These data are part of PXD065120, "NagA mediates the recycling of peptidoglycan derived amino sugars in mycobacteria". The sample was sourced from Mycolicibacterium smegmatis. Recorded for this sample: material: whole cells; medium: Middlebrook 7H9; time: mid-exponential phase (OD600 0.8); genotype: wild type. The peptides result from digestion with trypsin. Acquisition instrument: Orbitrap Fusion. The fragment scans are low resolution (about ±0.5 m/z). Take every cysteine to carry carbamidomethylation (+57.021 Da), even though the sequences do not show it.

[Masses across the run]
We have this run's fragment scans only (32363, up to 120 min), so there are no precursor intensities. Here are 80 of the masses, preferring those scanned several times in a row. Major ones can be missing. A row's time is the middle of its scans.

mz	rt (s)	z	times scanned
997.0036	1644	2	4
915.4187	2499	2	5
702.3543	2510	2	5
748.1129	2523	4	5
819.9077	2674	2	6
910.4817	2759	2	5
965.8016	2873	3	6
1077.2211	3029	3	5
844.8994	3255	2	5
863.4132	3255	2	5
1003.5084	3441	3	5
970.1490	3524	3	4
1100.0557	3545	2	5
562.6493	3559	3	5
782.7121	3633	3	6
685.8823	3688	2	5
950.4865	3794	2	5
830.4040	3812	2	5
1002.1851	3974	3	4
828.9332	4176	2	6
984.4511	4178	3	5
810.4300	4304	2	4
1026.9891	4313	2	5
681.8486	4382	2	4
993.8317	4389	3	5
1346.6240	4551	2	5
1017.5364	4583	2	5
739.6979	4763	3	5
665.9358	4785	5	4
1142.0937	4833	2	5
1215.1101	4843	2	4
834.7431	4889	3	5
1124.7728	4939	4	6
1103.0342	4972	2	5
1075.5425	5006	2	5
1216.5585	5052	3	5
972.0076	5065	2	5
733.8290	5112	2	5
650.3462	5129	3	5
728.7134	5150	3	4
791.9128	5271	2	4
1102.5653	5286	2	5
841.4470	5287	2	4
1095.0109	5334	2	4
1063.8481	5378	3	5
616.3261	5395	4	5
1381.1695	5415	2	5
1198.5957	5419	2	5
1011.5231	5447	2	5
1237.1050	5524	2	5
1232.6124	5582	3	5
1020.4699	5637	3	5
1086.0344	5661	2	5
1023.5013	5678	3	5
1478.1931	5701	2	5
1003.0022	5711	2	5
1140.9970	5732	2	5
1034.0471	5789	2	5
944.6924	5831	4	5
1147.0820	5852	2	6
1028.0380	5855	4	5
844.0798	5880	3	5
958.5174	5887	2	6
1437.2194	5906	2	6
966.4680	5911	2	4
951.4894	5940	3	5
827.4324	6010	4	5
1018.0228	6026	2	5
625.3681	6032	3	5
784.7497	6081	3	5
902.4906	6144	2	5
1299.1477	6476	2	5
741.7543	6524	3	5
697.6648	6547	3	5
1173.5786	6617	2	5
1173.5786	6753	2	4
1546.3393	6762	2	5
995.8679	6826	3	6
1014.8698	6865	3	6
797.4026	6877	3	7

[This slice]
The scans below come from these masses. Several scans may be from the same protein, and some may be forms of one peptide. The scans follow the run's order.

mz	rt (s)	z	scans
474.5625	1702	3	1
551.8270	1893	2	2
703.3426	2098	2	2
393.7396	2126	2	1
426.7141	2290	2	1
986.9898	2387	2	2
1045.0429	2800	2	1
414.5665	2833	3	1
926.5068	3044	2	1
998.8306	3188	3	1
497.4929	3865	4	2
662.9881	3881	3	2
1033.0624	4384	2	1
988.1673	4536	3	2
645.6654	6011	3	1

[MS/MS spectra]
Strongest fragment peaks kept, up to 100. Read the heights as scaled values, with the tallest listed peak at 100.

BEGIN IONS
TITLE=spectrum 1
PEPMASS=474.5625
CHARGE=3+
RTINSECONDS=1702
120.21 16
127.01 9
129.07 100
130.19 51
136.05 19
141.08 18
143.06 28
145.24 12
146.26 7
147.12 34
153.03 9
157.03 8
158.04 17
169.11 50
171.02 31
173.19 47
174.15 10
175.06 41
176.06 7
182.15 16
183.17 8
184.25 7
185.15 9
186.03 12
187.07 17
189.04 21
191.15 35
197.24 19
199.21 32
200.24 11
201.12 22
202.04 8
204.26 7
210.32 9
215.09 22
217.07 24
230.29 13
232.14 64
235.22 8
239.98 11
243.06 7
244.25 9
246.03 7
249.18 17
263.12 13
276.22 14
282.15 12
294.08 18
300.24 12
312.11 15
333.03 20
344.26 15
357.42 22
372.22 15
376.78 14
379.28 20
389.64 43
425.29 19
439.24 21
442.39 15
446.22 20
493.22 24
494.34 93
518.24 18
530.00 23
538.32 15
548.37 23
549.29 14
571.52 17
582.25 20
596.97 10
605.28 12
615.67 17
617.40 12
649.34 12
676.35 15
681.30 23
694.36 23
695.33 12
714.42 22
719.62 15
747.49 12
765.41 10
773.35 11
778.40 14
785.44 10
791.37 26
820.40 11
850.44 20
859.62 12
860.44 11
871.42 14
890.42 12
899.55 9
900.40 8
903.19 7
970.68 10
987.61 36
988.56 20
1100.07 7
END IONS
Ion assignments: y1 = 147.12; y2 = 294.08; y5 = 676.35; y6 = 791.37; y7 = 890.42; y8 = 987.61; y8++ = 494.34; y9++ = 530.00; b2 = 217.07; y1-H2O = 129.07; a2 = 189.04; immonium F = 120.21; y8 isotope = 988.56
Putative peptide: TDM[Oxidation]APVDRPEFK (0.99)
From: Sorbitol utilization protein SOU2 (MSMEG_3604, A0QYB9)

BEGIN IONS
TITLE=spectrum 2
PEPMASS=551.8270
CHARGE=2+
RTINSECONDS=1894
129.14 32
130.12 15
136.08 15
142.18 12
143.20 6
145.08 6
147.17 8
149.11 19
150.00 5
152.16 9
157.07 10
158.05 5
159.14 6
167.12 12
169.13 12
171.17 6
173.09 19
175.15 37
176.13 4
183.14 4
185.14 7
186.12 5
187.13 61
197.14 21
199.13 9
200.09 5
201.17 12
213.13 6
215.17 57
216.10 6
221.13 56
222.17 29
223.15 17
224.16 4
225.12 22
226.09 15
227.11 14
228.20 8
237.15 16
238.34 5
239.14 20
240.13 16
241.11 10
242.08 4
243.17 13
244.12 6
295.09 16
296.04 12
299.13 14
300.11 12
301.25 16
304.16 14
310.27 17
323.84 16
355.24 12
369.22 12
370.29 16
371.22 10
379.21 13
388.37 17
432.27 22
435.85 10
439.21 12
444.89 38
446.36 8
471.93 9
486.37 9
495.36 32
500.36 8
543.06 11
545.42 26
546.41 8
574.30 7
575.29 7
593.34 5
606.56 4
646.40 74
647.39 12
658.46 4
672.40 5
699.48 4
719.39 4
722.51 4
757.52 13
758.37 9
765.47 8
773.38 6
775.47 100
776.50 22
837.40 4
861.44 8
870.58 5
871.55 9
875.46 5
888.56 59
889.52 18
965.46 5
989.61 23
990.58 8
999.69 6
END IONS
Ion assignments: y1 = 175.15; y2 = 304.16; y3 = 432.27; y4 = 545.42; y5 = 646.40; y5++ = 323.84; y6 = 775.47; y6++ = 388.37; y7 = 888.56; y7++ = 444.89; y8 = 989.61; y8++ = 495.36; b2 = 215.17; y7-H2O = 870.58; y7-NH3 = 871.55; b2-H2O = 197.14; b3-H2O = 310.27; b4-H2O = 439.21; a2 = 187.13; precursor-H2O++ = 543.06; y4 isotope = 546.41; y5 isotope = 647.39; y6 isotope = 776.50; y7 isotope = 889.52; y8 isotope = 990.58
Putative peptide: LTIETIKER (0.99)
From: Major membrane protein I (MMP-I) (MSMEI_4424, I7FQA7)

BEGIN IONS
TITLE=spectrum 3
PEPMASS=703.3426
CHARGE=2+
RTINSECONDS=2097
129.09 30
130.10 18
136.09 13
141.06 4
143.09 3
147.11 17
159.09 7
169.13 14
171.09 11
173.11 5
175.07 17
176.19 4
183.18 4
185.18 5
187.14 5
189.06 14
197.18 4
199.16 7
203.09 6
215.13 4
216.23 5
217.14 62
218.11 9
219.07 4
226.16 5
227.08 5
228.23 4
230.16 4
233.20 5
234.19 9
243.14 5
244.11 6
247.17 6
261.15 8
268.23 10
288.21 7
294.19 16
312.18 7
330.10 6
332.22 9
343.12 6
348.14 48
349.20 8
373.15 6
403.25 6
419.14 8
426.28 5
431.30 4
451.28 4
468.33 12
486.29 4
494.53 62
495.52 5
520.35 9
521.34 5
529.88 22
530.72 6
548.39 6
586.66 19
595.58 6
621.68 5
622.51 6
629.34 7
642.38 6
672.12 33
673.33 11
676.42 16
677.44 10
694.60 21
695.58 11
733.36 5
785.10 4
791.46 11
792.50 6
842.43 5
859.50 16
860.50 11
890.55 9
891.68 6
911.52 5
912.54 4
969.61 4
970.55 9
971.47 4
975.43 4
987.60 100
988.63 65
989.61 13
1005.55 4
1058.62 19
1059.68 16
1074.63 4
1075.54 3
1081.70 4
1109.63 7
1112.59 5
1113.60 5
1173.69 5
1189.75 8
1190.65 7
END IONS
Relative to scan 1, this peptide measures about 16.00 Da lighter. Recurring here: that scan's y1, y2, y5, y6, y7, y8, y8++ and y9++.
Ion assignments: y1 = 147.11; y2 = 294.19; y4 = 520.35; y5 = 676.42; y6 = 791.46; y7 = 890.55; y8 = 987.60; y8++ = 494.53; y9 = 1058.62; y9++ = 529.88; y10 = 1189.75; b2 = 217.14; b3 = 348.14; b4 = 419.14; b10 = 1112.59; y1-H2O = 129.09; y8-H2O = 969.61; y8-NH3 = 970.55; b2-H2O = 199.16; b3-H2O = 330.10; a2 = 189.06; precursor-H2O++ = 694.60; y6 isotope = 792.50; y7 isotope = 891.68; y8-NH3 isotope = 971.47; y8 isotope = 988.63; y9 isotope = 1059.68; y10 isotope = 1190.65
Putative peptide: TDMAPVDRPEFK (0.99)
From: Sorbitol utilization protein SOU2 (MSMEG_3604, A0QYB9)

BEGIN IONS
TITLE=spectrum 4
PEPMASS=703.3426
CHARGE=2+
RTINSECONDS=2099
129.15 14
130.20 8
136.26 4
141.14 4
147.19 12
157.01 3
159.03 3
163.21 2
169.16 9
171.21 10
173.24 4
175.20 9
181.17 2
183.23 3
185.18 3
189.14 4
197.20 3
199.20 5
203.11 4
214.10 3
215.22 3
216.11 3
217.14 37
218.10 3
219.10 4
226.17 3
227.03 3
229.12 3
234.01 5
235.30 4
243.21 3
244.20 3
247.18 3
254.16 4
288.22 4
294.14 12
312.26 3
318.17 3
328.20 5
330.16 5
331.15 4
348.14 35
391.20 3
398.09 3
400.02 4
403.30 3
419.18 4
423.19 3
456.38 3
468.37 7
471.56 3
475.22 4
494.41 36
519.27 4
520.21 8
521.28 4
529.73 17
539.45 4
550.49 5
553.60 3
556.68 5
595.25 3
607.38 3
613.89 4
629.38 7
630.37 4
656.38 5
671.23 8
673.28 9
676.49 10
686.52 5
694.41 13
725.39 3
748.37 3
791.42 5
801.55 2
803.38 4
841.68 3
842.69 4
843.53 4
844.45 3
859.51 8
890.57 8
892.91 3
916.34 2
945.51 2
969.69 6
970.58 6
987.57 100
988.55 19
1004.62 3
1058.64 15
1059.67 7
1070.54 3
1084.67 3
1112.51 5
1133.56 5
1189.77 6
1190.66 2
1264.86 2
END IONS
Same precursor as scan 3 and at about the same time. Shared peaks include that scan's y2, y5, y6, y7, y8, y8++, y9 and y9++.
Ion assignments: y1 = 147.19; y2 = 294.14; y3 = 423.19; y5 = 676.49; y6 = 791.42; y7 = 890.57; y8 = 987.57; y8++ = 494.41; y9 = 1058.64; y9++ = 529.73; b2 = 217.14; b3 = 348.14; b4 = 419.18; b10 = 1112.51; y1-H2O = 129.15; b2-H2O = 199.20; b3-H2O = 330.16; a2 = 189.14; a4 = 391.20; precursor-H2O++ = 694.41; y8 isotope = 988.55; y9 isotope = 1059.67
Putative peptide: TDMAPVDRPEFK (0.99)
From: Sorbitol utilization protein SOU2 (MSMEG_3604, A0QYB9)

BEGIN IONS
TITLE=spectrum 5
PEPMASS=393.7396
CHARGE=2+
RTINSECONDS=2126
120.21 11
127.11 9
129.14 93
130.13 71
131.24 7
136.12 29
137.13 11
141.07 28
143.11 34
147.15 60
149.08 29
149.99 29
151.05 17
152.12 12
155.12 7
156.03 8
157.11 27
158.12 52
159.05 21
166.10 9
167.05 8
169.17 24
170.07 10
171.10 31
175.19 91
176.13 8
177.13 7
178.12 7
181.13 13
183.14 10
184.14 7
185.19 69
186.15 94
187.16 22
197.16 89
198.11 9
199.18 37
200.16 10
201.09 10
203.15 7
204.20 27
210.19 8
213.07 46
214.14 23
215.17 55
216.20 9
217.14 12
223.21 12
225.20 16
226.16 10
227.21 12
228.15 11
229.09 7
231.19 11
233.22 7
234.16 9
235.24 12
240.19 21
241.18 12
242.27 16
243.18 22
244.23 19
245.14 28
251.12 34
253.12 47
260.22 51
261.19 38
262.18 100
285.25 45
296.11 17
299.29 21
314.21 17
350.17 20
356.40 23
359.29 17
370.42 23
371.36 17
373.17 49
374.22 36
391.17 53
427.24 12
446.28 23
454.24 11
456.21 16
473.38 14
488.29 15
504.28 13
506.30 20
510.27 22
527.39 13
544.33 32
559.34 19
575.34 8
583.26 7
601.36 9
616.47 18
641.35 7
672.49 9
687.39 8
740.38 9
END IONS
Ion assignments: y1 = 147.15; y2 = 260.22; y3 = 359.29; y4 = 473.38; y5 = 544.33; b2 = 243.18; b3 = 314.21; b5 = 527.39; y1-H2O = 129.14; b2-H2O = 225.20; b3-H2O = 296.11; b5-NH3 = 510.27; a2 = 215.17
Putative peptide: ELANVLK (0.90)
From: Protein translocase subunit SecD (secD, A0QWJ2)

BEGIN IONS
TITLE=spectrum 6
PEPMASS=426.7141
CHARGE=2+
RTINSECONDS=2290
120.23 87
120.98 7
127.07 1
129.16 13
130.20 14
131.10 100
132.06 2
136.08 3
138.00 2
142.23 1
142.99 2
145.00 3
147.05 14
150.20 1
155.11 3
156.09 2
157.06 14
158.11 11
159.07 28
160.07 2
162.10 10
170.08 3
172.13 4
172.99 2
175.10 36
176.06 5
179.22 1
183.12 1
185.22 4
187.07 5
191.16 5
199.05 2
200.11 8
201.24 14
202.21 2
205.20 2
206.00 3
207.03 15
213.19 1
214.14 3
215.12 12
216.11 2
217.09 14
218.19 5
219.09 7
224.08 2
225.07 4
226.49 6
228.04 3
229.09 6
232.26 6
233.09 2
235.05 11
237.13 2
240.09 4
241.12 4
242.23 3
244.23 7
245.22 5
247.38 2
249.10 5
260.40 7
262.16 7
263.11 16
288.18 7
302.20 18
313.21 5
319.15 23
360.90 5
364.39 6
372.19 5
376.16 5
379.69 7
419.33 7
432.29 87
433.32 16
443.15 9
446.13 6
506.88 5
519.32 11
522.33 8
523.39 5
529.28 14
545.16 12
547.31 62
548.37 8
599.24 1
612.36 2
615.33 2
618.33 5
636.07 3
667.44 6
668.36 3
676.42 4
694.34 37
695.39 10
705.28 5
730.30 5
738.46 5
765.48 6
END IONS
Ion assignments: y1 = 175.10; y2 = 232.26; y3 = 319.15; y4 = 432.29; y4++ = 217.09; y5 = 547.31; y6 = 694.34; b2 = 159.07; y1-H2O = 157.06; y2-H2O = 214.14; y2-NH3 = 215.12; y3-NH3 = 302.20; y5-H2O = 529.28; y6-H2O = 676.42; b3-H2O = 288.18; a2 = 131.10; immonium F = 120.23; y4 isotope = 433.32; y5 isotope = 548.37; y6 isotope = 695.39
Putative peptide: SAFDLSGR (0.99)
From: Sorbitol utilization protein SOU2 (MSMEG_3604, A0QYB9)

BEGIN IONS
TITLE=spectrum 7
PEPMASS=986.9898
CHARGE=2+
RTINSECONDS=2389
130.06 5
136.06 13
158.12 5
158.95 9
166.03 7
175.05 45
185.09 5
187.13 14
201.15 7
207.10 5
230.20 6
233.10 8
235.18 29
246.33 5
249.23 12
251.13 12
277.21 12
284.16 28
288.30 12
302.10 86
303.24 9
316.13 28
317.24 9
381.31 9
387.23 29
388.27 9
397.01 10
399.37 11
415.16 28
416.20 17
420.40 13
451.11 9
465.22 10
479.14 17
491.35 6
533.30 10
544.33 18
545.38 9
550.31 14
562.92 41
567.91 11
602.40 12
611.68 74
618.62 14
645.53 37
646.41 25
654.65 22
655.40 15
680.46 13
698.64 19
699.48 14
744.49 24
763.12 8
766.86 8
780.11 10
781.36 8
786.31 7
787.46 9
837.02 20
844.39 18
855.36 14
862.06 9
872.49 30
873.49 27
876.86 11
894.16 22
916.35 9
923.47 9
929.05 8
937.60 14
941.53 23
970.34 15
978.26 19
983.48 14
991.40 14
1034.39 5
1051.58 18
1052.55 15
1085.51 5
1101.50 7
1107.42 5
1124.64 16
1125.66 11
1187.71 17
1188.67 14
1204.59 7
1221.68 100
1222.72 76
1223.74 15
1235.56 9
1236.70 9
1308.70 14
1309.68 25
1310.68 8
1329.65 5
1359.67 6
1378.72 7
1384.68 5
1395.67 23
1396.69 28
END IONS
Ion assignments: y1 = 175.05; y2 = 288.30; y3 = 416.20; y4 = 544.33; y5 = 645.53; y6 = 744.49; y7 = 872.49; y9 = 1124.64; y9++ = 562.92; y10 = 1221.68; y10++ = 611.68; y11 = 1308.70; y12 = 1395.67; y13++ = 780.11; y15++ = 894.16; y16++ = 937.60; b2 = 187.13; b3 = 302.10; b4 = 415.16; b10 = 1101.50; y1-NH3 = 158.12; y10-NH3 = 1204.59; y12-NH3 = 1378.72; b3-H2O = 284.16; a4 = 387.23; a5 = 550.31; precursor-H2O++ = 978.26; immonium Y = 136.06; y9 isotope = 1125.66; y10 isotope = 1222.72
Putative peptide: VSDLYSSPHDQVTQQLR (0.99)
From: Major membrane protein I (MMP-I) (MSMEI_4424, I7FQA7)

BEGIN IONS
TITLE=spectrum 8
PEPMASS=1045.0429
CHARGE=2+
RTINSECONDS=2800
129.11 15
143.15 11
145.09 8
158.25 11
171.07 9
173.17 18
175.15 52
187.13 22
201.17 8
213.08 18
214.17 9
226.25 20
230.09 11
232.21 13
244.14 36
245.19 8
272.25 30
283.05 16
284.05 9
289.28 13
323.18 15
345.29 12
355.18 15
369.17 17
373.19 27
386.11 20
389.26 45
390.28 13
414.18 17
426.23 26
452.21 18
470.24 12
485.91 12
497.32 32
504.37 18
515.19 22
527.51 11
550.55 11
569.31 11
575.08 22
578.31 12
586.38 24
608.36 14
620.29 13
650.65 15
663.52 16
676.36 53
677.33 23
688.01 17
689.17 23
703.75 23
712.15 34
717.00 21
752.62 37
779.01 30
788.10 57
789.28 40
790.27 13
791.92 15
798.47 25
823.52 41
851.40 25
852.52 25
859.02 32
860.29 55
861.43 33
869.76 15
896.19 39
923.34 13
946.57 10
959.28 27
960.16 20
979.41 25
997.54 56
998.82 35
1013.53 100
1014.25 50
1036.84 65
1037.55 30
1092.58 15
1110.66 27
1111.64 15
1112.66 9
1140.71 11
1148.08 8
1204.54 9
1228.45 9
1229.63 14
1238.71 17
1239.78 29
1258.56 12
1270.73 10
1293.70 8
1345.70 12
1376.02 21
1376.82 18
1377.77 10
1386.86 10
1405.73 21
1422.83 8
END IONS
Ion assignments: y1 = 175.15; y3 = 389.26; y4 = 504.37; y6 = 676.36; y8 = 860.29; y9 = 997.54; y10 = 1110.66; y11 = 1238.71; y13++ = 717.00; y14++ = 752.62; y15++ = 788.10; y16++ = 823.52; y17++ = 859.02; b2 = 173.17; b3 = 244.14; b4 = 373.19; b6 = 515.19; b7 = 586.38; b10 = 851.40; b11 = 979.41; b12 = 1092.58; b13 = 1229.63; b4-H2O = 355.18; b5-H2O = 426.23; b6-H2O = 497.32; a2 = 145.09; y3 isotope = 390.28; y6 isotope = 677.33; y8 isotope = 861.43; y10 isotope = 1111.64
Putative peptide: TAAEAAAAGHQLHAITADITR (0.99)
From: Sorbitol utilization protein SOU2 (MSMEG_3604, A0QYB9)

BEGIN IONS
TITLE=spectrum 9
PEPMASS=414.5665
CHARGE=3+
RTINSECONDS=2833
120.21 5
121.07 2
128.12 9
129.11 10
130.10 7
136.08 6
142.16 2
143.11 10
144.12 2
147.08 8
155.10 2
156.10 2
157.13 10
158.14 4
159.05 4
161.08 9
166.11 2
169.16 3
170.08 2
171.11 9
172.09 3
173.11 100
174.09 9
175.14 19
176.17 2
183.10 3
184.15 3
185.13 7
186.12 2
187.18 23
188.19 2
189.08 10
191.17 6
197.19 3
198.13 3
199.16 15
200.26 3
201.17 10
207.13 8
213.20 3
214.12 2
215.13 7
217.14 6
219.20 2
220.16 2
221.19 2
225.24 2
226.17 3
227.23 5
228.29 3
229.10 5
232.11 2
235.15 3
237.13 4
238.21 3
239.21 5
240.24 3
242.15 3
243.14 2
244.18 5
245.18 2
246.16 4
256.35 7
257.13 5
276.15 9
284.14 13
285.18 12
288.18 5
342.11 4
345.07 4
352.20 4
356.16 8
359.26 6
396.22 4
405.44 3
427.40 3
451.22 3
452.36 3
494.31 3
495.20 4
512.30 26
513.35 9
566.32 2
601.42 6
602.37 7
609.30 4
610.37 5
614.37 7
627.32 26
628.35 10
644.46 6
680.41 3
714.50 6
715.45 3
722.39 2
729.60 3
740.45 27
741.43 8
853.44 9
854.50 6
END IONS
Ion assignments: y1 = 175.14; y2 = 276.15; y4 = 512.30; y5 = 627.32; y6 = 740.45; y7 = 853.44; b2 = 201.17; b3 = 288.18; y1-H2O = 157.13; y4-H2O = 494.31; b2-H2O = 183.10; a2 = 173.11; y4 isotope = 513.35; y5 isotope = 628.35; y6 isotope = 741.43; y7 isotope = 854.50
Putative peptide: SISTLLDVHTR (0.99)
From: Major membrane protein I (MMP-I) (MSMEI_4424, I7FQA7)

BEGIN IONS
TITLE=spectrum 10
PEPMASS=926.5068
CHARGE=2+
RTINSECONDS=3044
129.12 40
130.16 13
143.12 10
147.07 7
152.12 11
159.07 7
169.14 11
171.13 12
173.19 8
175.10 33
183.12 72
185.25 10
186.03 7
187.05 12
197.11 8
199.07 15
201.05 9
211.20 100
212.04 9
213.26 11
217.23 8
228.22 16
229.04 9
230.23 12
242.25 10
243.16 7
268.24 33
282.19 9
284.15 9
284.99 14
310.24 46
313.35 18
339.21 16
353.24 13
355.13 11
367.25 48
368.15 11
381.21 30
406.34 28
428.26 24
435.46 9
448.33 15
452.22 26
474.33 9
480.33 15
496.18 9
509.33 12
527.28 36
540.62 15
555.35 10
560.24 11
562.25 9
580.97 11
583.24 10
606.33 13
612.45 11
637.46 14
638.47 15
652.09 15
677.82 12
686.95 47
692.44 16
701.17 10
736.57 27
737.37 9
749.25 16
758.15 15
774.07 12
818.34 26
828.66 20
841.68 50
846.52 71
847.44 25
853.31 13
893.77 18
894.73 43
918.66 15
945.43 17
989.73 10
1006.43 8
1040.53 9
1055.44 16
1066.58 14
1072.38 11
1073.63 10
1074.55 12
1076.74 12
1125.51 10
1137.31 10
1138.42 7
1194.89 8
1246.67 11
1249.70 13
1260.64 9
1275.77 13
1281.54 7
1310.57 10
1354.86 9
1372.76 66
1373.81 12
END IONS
Ion assignments: y1 = 147.07; y4 = 406.34; y8 = 846.52; y9 = 945.43; y10 = 1073.63; y12 = 1275.77; y12++ = 638.47; y13 = 1372.76; y13++ = 686.95; y14++ = 736.57; y16++ = 841.68; b2 = 171.13; b3 = 268.24; b4 = 381.21; b5 = 480.33; y1-H2O = 129.12; y2-H2O = 230.23; a2 = 143.12; a4 = 353.24; y8 isotope = 847.44; y13 isotope = 1373.81
Putative peptide: GIPIVPSDKVPVEDGTTK (0.99)
From: Major membrane protein I (MMP-I) (MSMEI_4424, I7FQA7)

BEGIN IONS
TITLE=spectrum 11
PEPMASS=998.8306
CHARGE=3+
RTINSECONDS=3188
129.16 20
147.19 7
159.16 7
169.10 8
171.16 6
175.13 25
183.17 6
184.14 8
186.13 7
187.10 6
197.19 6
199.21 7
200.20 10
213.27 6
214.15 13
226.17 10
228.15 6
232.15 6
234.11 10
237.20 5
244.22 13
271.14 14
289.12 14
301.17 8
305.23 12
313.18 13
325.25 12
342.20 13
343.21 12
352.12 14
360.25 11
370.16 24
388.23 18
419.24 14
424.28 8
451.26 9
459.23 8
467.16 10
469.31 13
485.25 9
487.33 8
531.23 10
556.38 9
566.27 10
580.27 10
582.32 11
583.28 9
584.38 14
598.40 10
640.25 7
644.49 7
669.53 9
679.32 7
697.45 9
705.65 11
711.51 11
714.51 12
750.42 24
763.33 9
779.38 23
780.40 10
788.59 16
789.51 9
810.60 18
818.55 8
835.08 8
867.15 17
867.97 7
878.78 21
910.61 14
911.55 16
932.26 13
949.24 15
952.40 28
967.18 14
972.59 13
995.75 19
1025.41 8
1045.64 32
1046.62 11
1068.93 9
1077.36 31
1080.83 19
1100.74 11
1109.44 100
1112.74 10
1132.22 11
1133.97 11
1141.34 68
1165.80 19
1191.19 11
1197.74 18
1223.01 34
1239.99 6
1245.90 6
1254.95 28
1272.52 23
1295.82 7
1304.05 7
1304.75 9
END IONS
Ion assignments: y1 = 147.19; y2 = 234.11; y3 = 305.23; y4 = 419.24; y5 = 582.32; y7 = 750.42; y9 = 1025.41; y14++ = 810.60; y15++ = 867.15; y17++ = 952.40; y18++ = 995.75; y19++ = 1068.93; y20++ = 1112.74; y21++ = 1141.34; y22++ = 1197.74; y23++ = 1254.95; y24++ = 1304.05; b4 = 289.12; b5 = 388.23; b6 = 487.33; b8 = 714.51; y1-H2O = 129.16; b3-H2O = 184.14; b4-H2O = 271.14; b5-H2O = 370.16; b6-H2O = 469.31; b7-NH3 = 584.38; b8-NH3 = 697.45; b15-H2O++ = 679.32
Putative peptide: GSGSVVNIGSM[Oxidation]SGIIVNRPQM[Oxidation]QPAYNASK (0.99)
From: Sorbitol utilization protein SOU2 (MSMEG_3604, A0QYB9)

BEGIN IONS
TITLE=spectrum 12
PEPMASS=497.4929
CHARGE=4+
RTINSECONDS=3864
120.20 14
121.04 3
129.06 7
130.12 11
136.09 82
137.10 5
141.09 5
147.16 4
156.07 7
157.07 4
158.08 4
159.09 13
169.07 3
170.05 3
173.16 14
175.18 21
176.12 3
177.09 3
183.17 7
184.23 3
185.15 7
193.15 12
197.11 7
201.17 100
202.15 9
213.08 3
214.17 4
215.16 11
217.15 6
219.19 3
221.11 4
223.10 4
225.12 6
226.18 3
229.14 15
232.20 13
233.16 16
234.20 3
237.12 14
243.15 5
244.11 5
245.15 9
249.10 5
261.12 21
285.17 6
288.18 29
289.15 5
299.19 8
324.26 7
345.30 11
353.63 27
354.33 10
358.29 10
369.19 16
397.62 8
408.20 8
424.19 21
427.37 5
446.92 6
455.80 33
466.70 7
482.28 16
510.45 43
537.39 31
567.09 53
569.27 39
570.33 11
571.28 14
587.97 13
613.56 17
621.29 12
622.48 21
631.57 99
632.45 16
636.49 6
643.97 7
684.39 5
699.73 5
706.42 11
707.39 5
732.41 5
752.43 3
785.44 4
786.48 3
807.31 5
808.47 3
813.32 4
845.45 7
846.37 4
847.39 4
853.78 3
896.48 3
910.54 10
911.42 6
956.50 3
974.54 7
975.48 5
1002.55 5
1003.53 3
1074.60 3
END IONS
Ion assignments: y1 = 175.18; y2 = 232.20; y3 = 369.19; y4 = 482.28; y5 = 569.27; y6 = 706.42; y6++ = 353.63; y8 = 910.54; y8++ = 455.80; y9++ = 537.39; y10++ = 587.97; b2 = 245.15; b3 = 408.20; b4 = 571.28; b5 = 684.39; b6 = 813.32; y1-NH3 = 158.08; y2-H2O = 214.17; y2-NH3 = 215.16; a2 = 217.15; immonium Y = 136.09; y5 isotope = 570.33; y6 isotope = 707.39
Putative peptide: FPYYLETYGFHSIHGR (0.99)
From: Thiamine pyrophosphate enzyme-like TPP-binding protein (MSMEI_4527, I7GCM1)

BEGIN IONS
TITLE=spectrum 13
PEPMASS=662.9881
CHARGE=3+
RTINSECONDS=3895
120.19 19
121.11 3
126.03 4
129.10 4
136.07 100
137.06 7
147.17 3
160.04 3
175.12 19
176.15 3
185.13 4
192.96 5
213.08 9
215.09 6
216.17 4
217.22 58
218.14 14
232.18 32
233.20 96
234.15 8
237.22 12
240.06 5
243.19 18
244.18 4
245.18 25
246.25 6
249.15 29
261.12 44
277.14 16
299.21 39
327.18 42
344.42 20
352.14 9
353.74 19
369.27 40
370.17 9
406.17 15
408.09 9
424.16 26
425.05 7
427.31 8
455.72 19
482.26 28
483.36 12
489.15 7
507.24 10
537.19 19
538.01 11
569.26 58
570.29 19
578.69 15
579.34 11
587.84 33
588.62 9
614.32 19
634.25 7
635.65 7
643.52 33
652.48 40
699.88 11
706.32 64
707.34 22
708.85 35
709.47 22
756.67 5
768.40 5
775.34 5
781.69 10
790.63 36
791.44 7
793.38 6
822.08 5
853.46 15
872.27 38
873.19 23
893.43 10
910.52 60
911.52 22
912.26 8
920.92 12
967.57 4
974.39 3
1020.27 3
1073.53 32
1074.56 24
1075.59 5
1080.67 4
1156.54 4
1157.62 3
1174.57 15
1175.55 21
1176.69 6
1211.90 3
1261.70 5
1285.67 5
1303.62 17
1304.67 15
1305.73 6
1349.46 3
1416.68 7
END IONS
The same neutral mass as scan 12, in a different charge state. Recurring here: scan 12's y4, y5, y6, y6++, y8, y8++, y9++ and y10++.
Ion assignments: y1 = 175.12; y2 = 232.18; y3 = 369.27; y3++ = 185.13; y4 = 482.26; y5 = 569.26; y6 = 706.32; y6++ = 353.74; y7 = 853.46; y7++ = 427.31; y8 = 910.52; y8++ = 455.72; y9 = 1073.53; y9++ = 537.19; y10 = 1174.57; y10++ = 587.84; y11 = 1303.62; y11++ = 652.48; y12 = 1416.68; y12++ = 708.85; y13++ = 790.63; y14++ = 872.27; y15++ = 920.92; y15+++ = 614.32; b2 = 245.18; b3 = 408.09; y2-NH3 = 215.09; y3-NH3 = 352.14; y8-NH3 = 893.43; y10-H2O = 1156.54; y11-H2O = 1285.67; y11-H2O++ = 643.52; y12-H2O++ = 699.88; a2 = 217.22; immonium F = 120.19; immonium Y = 136.07; y3 isotope = 370.17; y5 isotope = 570.29; y6 isotope = 707.34; y8 isotope = 911.52; y9 isotope = 1074.56; y10-H2O isotope = 1157.62; y11 isotope = 1304.67
Putative peptide: FPYYLETYGFHSIHGR (0.99)
From: Thiamine pyrophosphate enzyme-like TPP-binding protein (MSMEI_4527, I7GCM1)

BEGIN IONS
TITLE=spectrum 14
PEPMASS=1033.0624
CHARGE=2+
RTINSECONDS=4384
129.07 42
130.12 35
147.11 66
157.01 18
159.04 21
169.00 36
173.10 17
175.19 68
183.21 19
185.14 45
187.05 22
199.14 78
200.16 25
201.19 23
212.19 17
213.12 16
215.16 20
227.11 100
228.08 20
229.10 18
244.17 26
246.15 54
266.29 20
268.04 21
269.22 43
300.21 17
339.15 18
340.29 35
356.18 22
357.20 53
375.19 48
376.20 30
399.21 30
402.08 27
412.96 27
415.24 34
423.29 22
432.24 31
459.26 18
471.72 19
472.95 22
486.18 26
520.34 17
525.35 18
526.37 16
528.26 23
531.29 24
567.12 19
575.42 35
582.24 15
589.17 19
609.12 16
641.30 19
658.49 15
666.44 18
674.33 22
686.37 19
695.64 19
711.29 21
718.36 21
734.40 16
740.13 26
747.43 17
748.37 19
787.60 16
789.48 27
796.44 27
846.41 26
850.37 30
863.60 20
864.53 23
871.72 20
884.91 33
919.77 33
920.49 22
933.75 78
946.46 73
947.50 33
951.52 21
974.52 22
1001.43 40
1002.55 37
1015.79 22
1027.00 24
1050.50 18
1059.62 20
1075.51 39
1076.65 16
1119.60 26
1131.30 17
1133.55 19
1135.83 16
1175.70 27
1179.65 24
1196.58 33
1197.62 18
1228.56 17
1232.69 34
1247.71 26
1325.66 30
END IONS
Ion assignments: y1 = 147.11; y2 = 246.15; y3 = 375.19; y5 = 575.42; y7 = 747.43; y10 = 946.46; y11 = 1059.62; y12 = 1196.58; y13 = 1325.66; y17++ = 863.60; b2 = 227.11; b3 = 340.29; b6 = 641.30; b10 = 1119.60; b12 = 1247.71; y1-H2O = 129.07; b4-H2O = 423.29; a2 = 199.14; y10 isotope = 947.50; y12 isotope = 1197.62
Putative peptide: LILTAEVEHLGAAGDTVEVK (0.99)
From: Large ribosomal subunit protein bL9 (rplI, A0R7F6)

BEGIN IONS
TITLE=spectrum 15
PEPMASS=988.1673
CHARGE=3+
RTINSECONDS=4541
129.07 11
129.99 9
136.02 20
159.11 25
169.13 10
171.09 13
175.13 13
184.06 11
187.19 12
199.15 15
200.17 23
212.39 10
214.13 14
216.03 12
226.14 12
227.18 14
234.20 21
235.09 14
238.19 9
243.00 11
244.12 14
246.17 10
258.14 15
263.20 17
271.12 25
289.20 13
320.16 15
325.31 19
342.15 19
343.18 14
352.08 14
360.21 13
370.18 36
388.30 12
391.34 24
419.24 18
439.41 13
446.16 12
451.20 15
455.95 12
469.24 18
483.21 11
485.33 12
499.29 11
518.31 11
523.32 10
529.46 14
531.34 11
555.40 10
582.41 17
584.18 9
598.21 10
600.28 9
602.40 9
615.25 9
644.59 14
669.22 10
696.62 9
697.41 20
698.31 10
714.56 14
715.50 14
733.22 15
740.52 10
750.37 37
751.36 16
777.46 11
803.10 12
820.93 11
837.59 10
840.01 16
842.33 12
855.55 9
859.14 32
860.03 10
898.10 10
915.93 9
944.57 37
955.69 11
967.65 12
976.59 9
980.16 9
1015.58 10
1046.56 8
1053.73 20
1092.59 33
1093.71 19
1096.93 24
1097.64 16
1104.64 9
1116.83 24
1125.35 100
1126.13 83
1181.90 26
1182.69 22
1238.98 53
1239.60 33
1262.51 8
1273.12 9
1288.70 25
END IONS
Against scan 11, this peptide measures about 31.99 Da lighter. The peaks in common include that scan's b4, b5, y2, y4, y5 and y7. Shifted by that mass, divided by the ion's charge: scan 11's y21++ to 1125.35, y22++ to 1181.90, y23++ to 1238.98.
Ion assignments: y2 = 234.20; y4 = 419.24; y5 = 582.41; y7 = 750.37; y15++ = 859.14; y21++ = 1125.35; y22++ = 1181.90; y23++ = 1238.98; b4 = 289.20; b5 = 388.30; y1-H2O = 129.07; b3-H2O = 184.06; b4-H2O = 271.12; b5-H2O = 370.18; b6-H2O = 469.24; immonium Y = 136.02; y7 isotope = 751.36
Putative peptide: GSGSVVNIGSMSGIIVNRPQMQPAYNASK (0.90)
From: Sorbitol utilization protein SOU2 (MSMEG_3604, A0QYB9)

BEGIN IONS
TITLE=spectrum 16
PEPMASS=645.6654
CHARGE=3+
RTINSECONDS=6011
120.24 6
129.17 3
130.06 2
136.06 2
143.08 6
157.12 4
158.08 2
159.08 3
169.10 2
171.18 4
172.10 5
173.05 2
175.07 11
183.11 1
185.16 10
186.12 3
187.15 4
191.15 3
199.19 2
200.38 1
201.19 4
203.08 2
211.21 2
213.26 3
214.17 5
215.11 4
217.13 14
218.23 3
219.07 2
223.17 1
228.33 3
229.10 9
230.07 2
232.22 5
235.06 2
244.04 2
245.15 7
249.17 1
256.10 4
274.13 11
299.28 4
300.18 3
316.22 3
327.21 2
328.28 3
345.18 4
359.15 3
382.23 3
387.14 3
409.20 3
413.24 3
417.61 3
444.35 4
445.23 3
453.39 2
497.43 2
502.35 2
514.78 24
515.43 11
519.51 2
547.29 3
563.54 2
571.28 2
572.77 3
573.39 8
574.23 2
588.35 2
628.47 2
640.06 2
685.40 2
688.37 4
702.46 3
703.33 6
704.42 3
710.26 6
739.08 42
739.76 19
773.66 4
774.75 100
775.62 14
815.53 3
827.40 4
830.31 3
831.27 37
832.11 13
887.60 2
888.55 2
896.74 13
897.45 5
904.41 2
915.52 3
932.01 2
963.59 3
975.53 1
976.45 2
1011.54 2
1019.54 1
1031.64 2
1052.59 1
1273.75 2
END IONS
Ion assignments: y1 = 175.07; y2 = 232.22; y4 = 444.35; y5 = 573.39; y6 = 688.37; y9++ = 514.78; y13++ = 739.08; y14++ = 774.75; y15++ = 831.27; y16++ = 896.74; y17++ = 932.01; b2 = 143.08; b3 = 274.13; b4 = 387.14; y1-H2O = 157.12; y2-H2O = 214.17; y3-H2O = 327.21; b3-H2O = 256.10; immonium F = 120.24; y5 isotope = 574.23
Putative peptide: AAMLAGEFDALRDEVLGR as its M+1 isotope (0.90)
From: Queuine tRNA-ribosyltransferase (tgt, A0R5U3)

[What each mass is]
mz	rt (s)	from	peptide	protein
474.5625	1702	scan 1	TDM[Oxidation]APVDRPEFK	Sorbitol utilization protein SOU2 (A0QYB9)
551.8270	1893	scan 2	LTIETIKER	Major membrane protein I (MMP-I) (I7FQA7)
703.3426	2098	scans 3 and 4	TDMAPVDRPEFK	Sorbitol utilization protein SOU2 (A0QYB9)
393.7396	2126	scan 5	ELANVLK	secD
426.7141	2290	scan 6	SAFDLSGR	Sorbitol utilization protein SOU2 (A0QYB9)
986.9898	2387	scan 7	VSDLYSSPHDQVTQQLR	Major membrane protein I (MMP-I) (I7FQA7)
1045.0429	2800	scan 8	TAAEAAAAGHQLHAITADITR	Sorbitol utilization protein SOU2 (A0QYB9)
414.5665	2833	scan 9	SISTLLDVHTR	Major membrane protein I (MMP-I) (I7FQA7)
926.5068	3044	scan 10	GIPIVPSDKVPVEDGTTK	Major membrane protein I (MMP-I) (I7FQA7)
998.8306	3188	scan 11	GSGSVVNIGSM[Oxidation]SGIIVNRPQM[Oxidation]QPAYNASK	Sorbitol utilization protein SOU2 (A0QYB9)
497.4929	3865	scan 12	FPYYLETYGFHSIHGR	Thiamine pyrophosphate enzyme-like TPP-binding protein (I7GCM1)
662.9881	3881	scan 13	FPYYLETYGFHSIHGR	Thiamine pyrophosphate enzyme-like TPP-binding protein (I7GCM1)
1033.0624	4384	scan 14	LILTAEVEHLGAAGDTVEVK	rplI
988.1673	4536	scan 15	GSGSVVNIGSMSGIIVNRPQMQPAYNASK	Sorbitol utilization protein SOU2 (A0QYB9)
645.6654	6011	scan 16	AAMLAGEFDALRDEVLGR as its M+1 isotope	tgt

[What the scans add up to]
- Scans 1, 3, 4, 6, 8, 11 and 15: 4 peptides of Sorbitol utilization protein SOU2 (MSMEG_3604, A0QYB9). These scans cover residues 5-12, 51-71, 138-166 and 197-208 of its 255 residues.
- Scans 2, 7, 9 and 10: 4 peptides of Major membrane protein I (MMP-I) (MSMEI_4424, I7FQA7). These scans cover residues 94-130 and 215-232 of its 307 residues.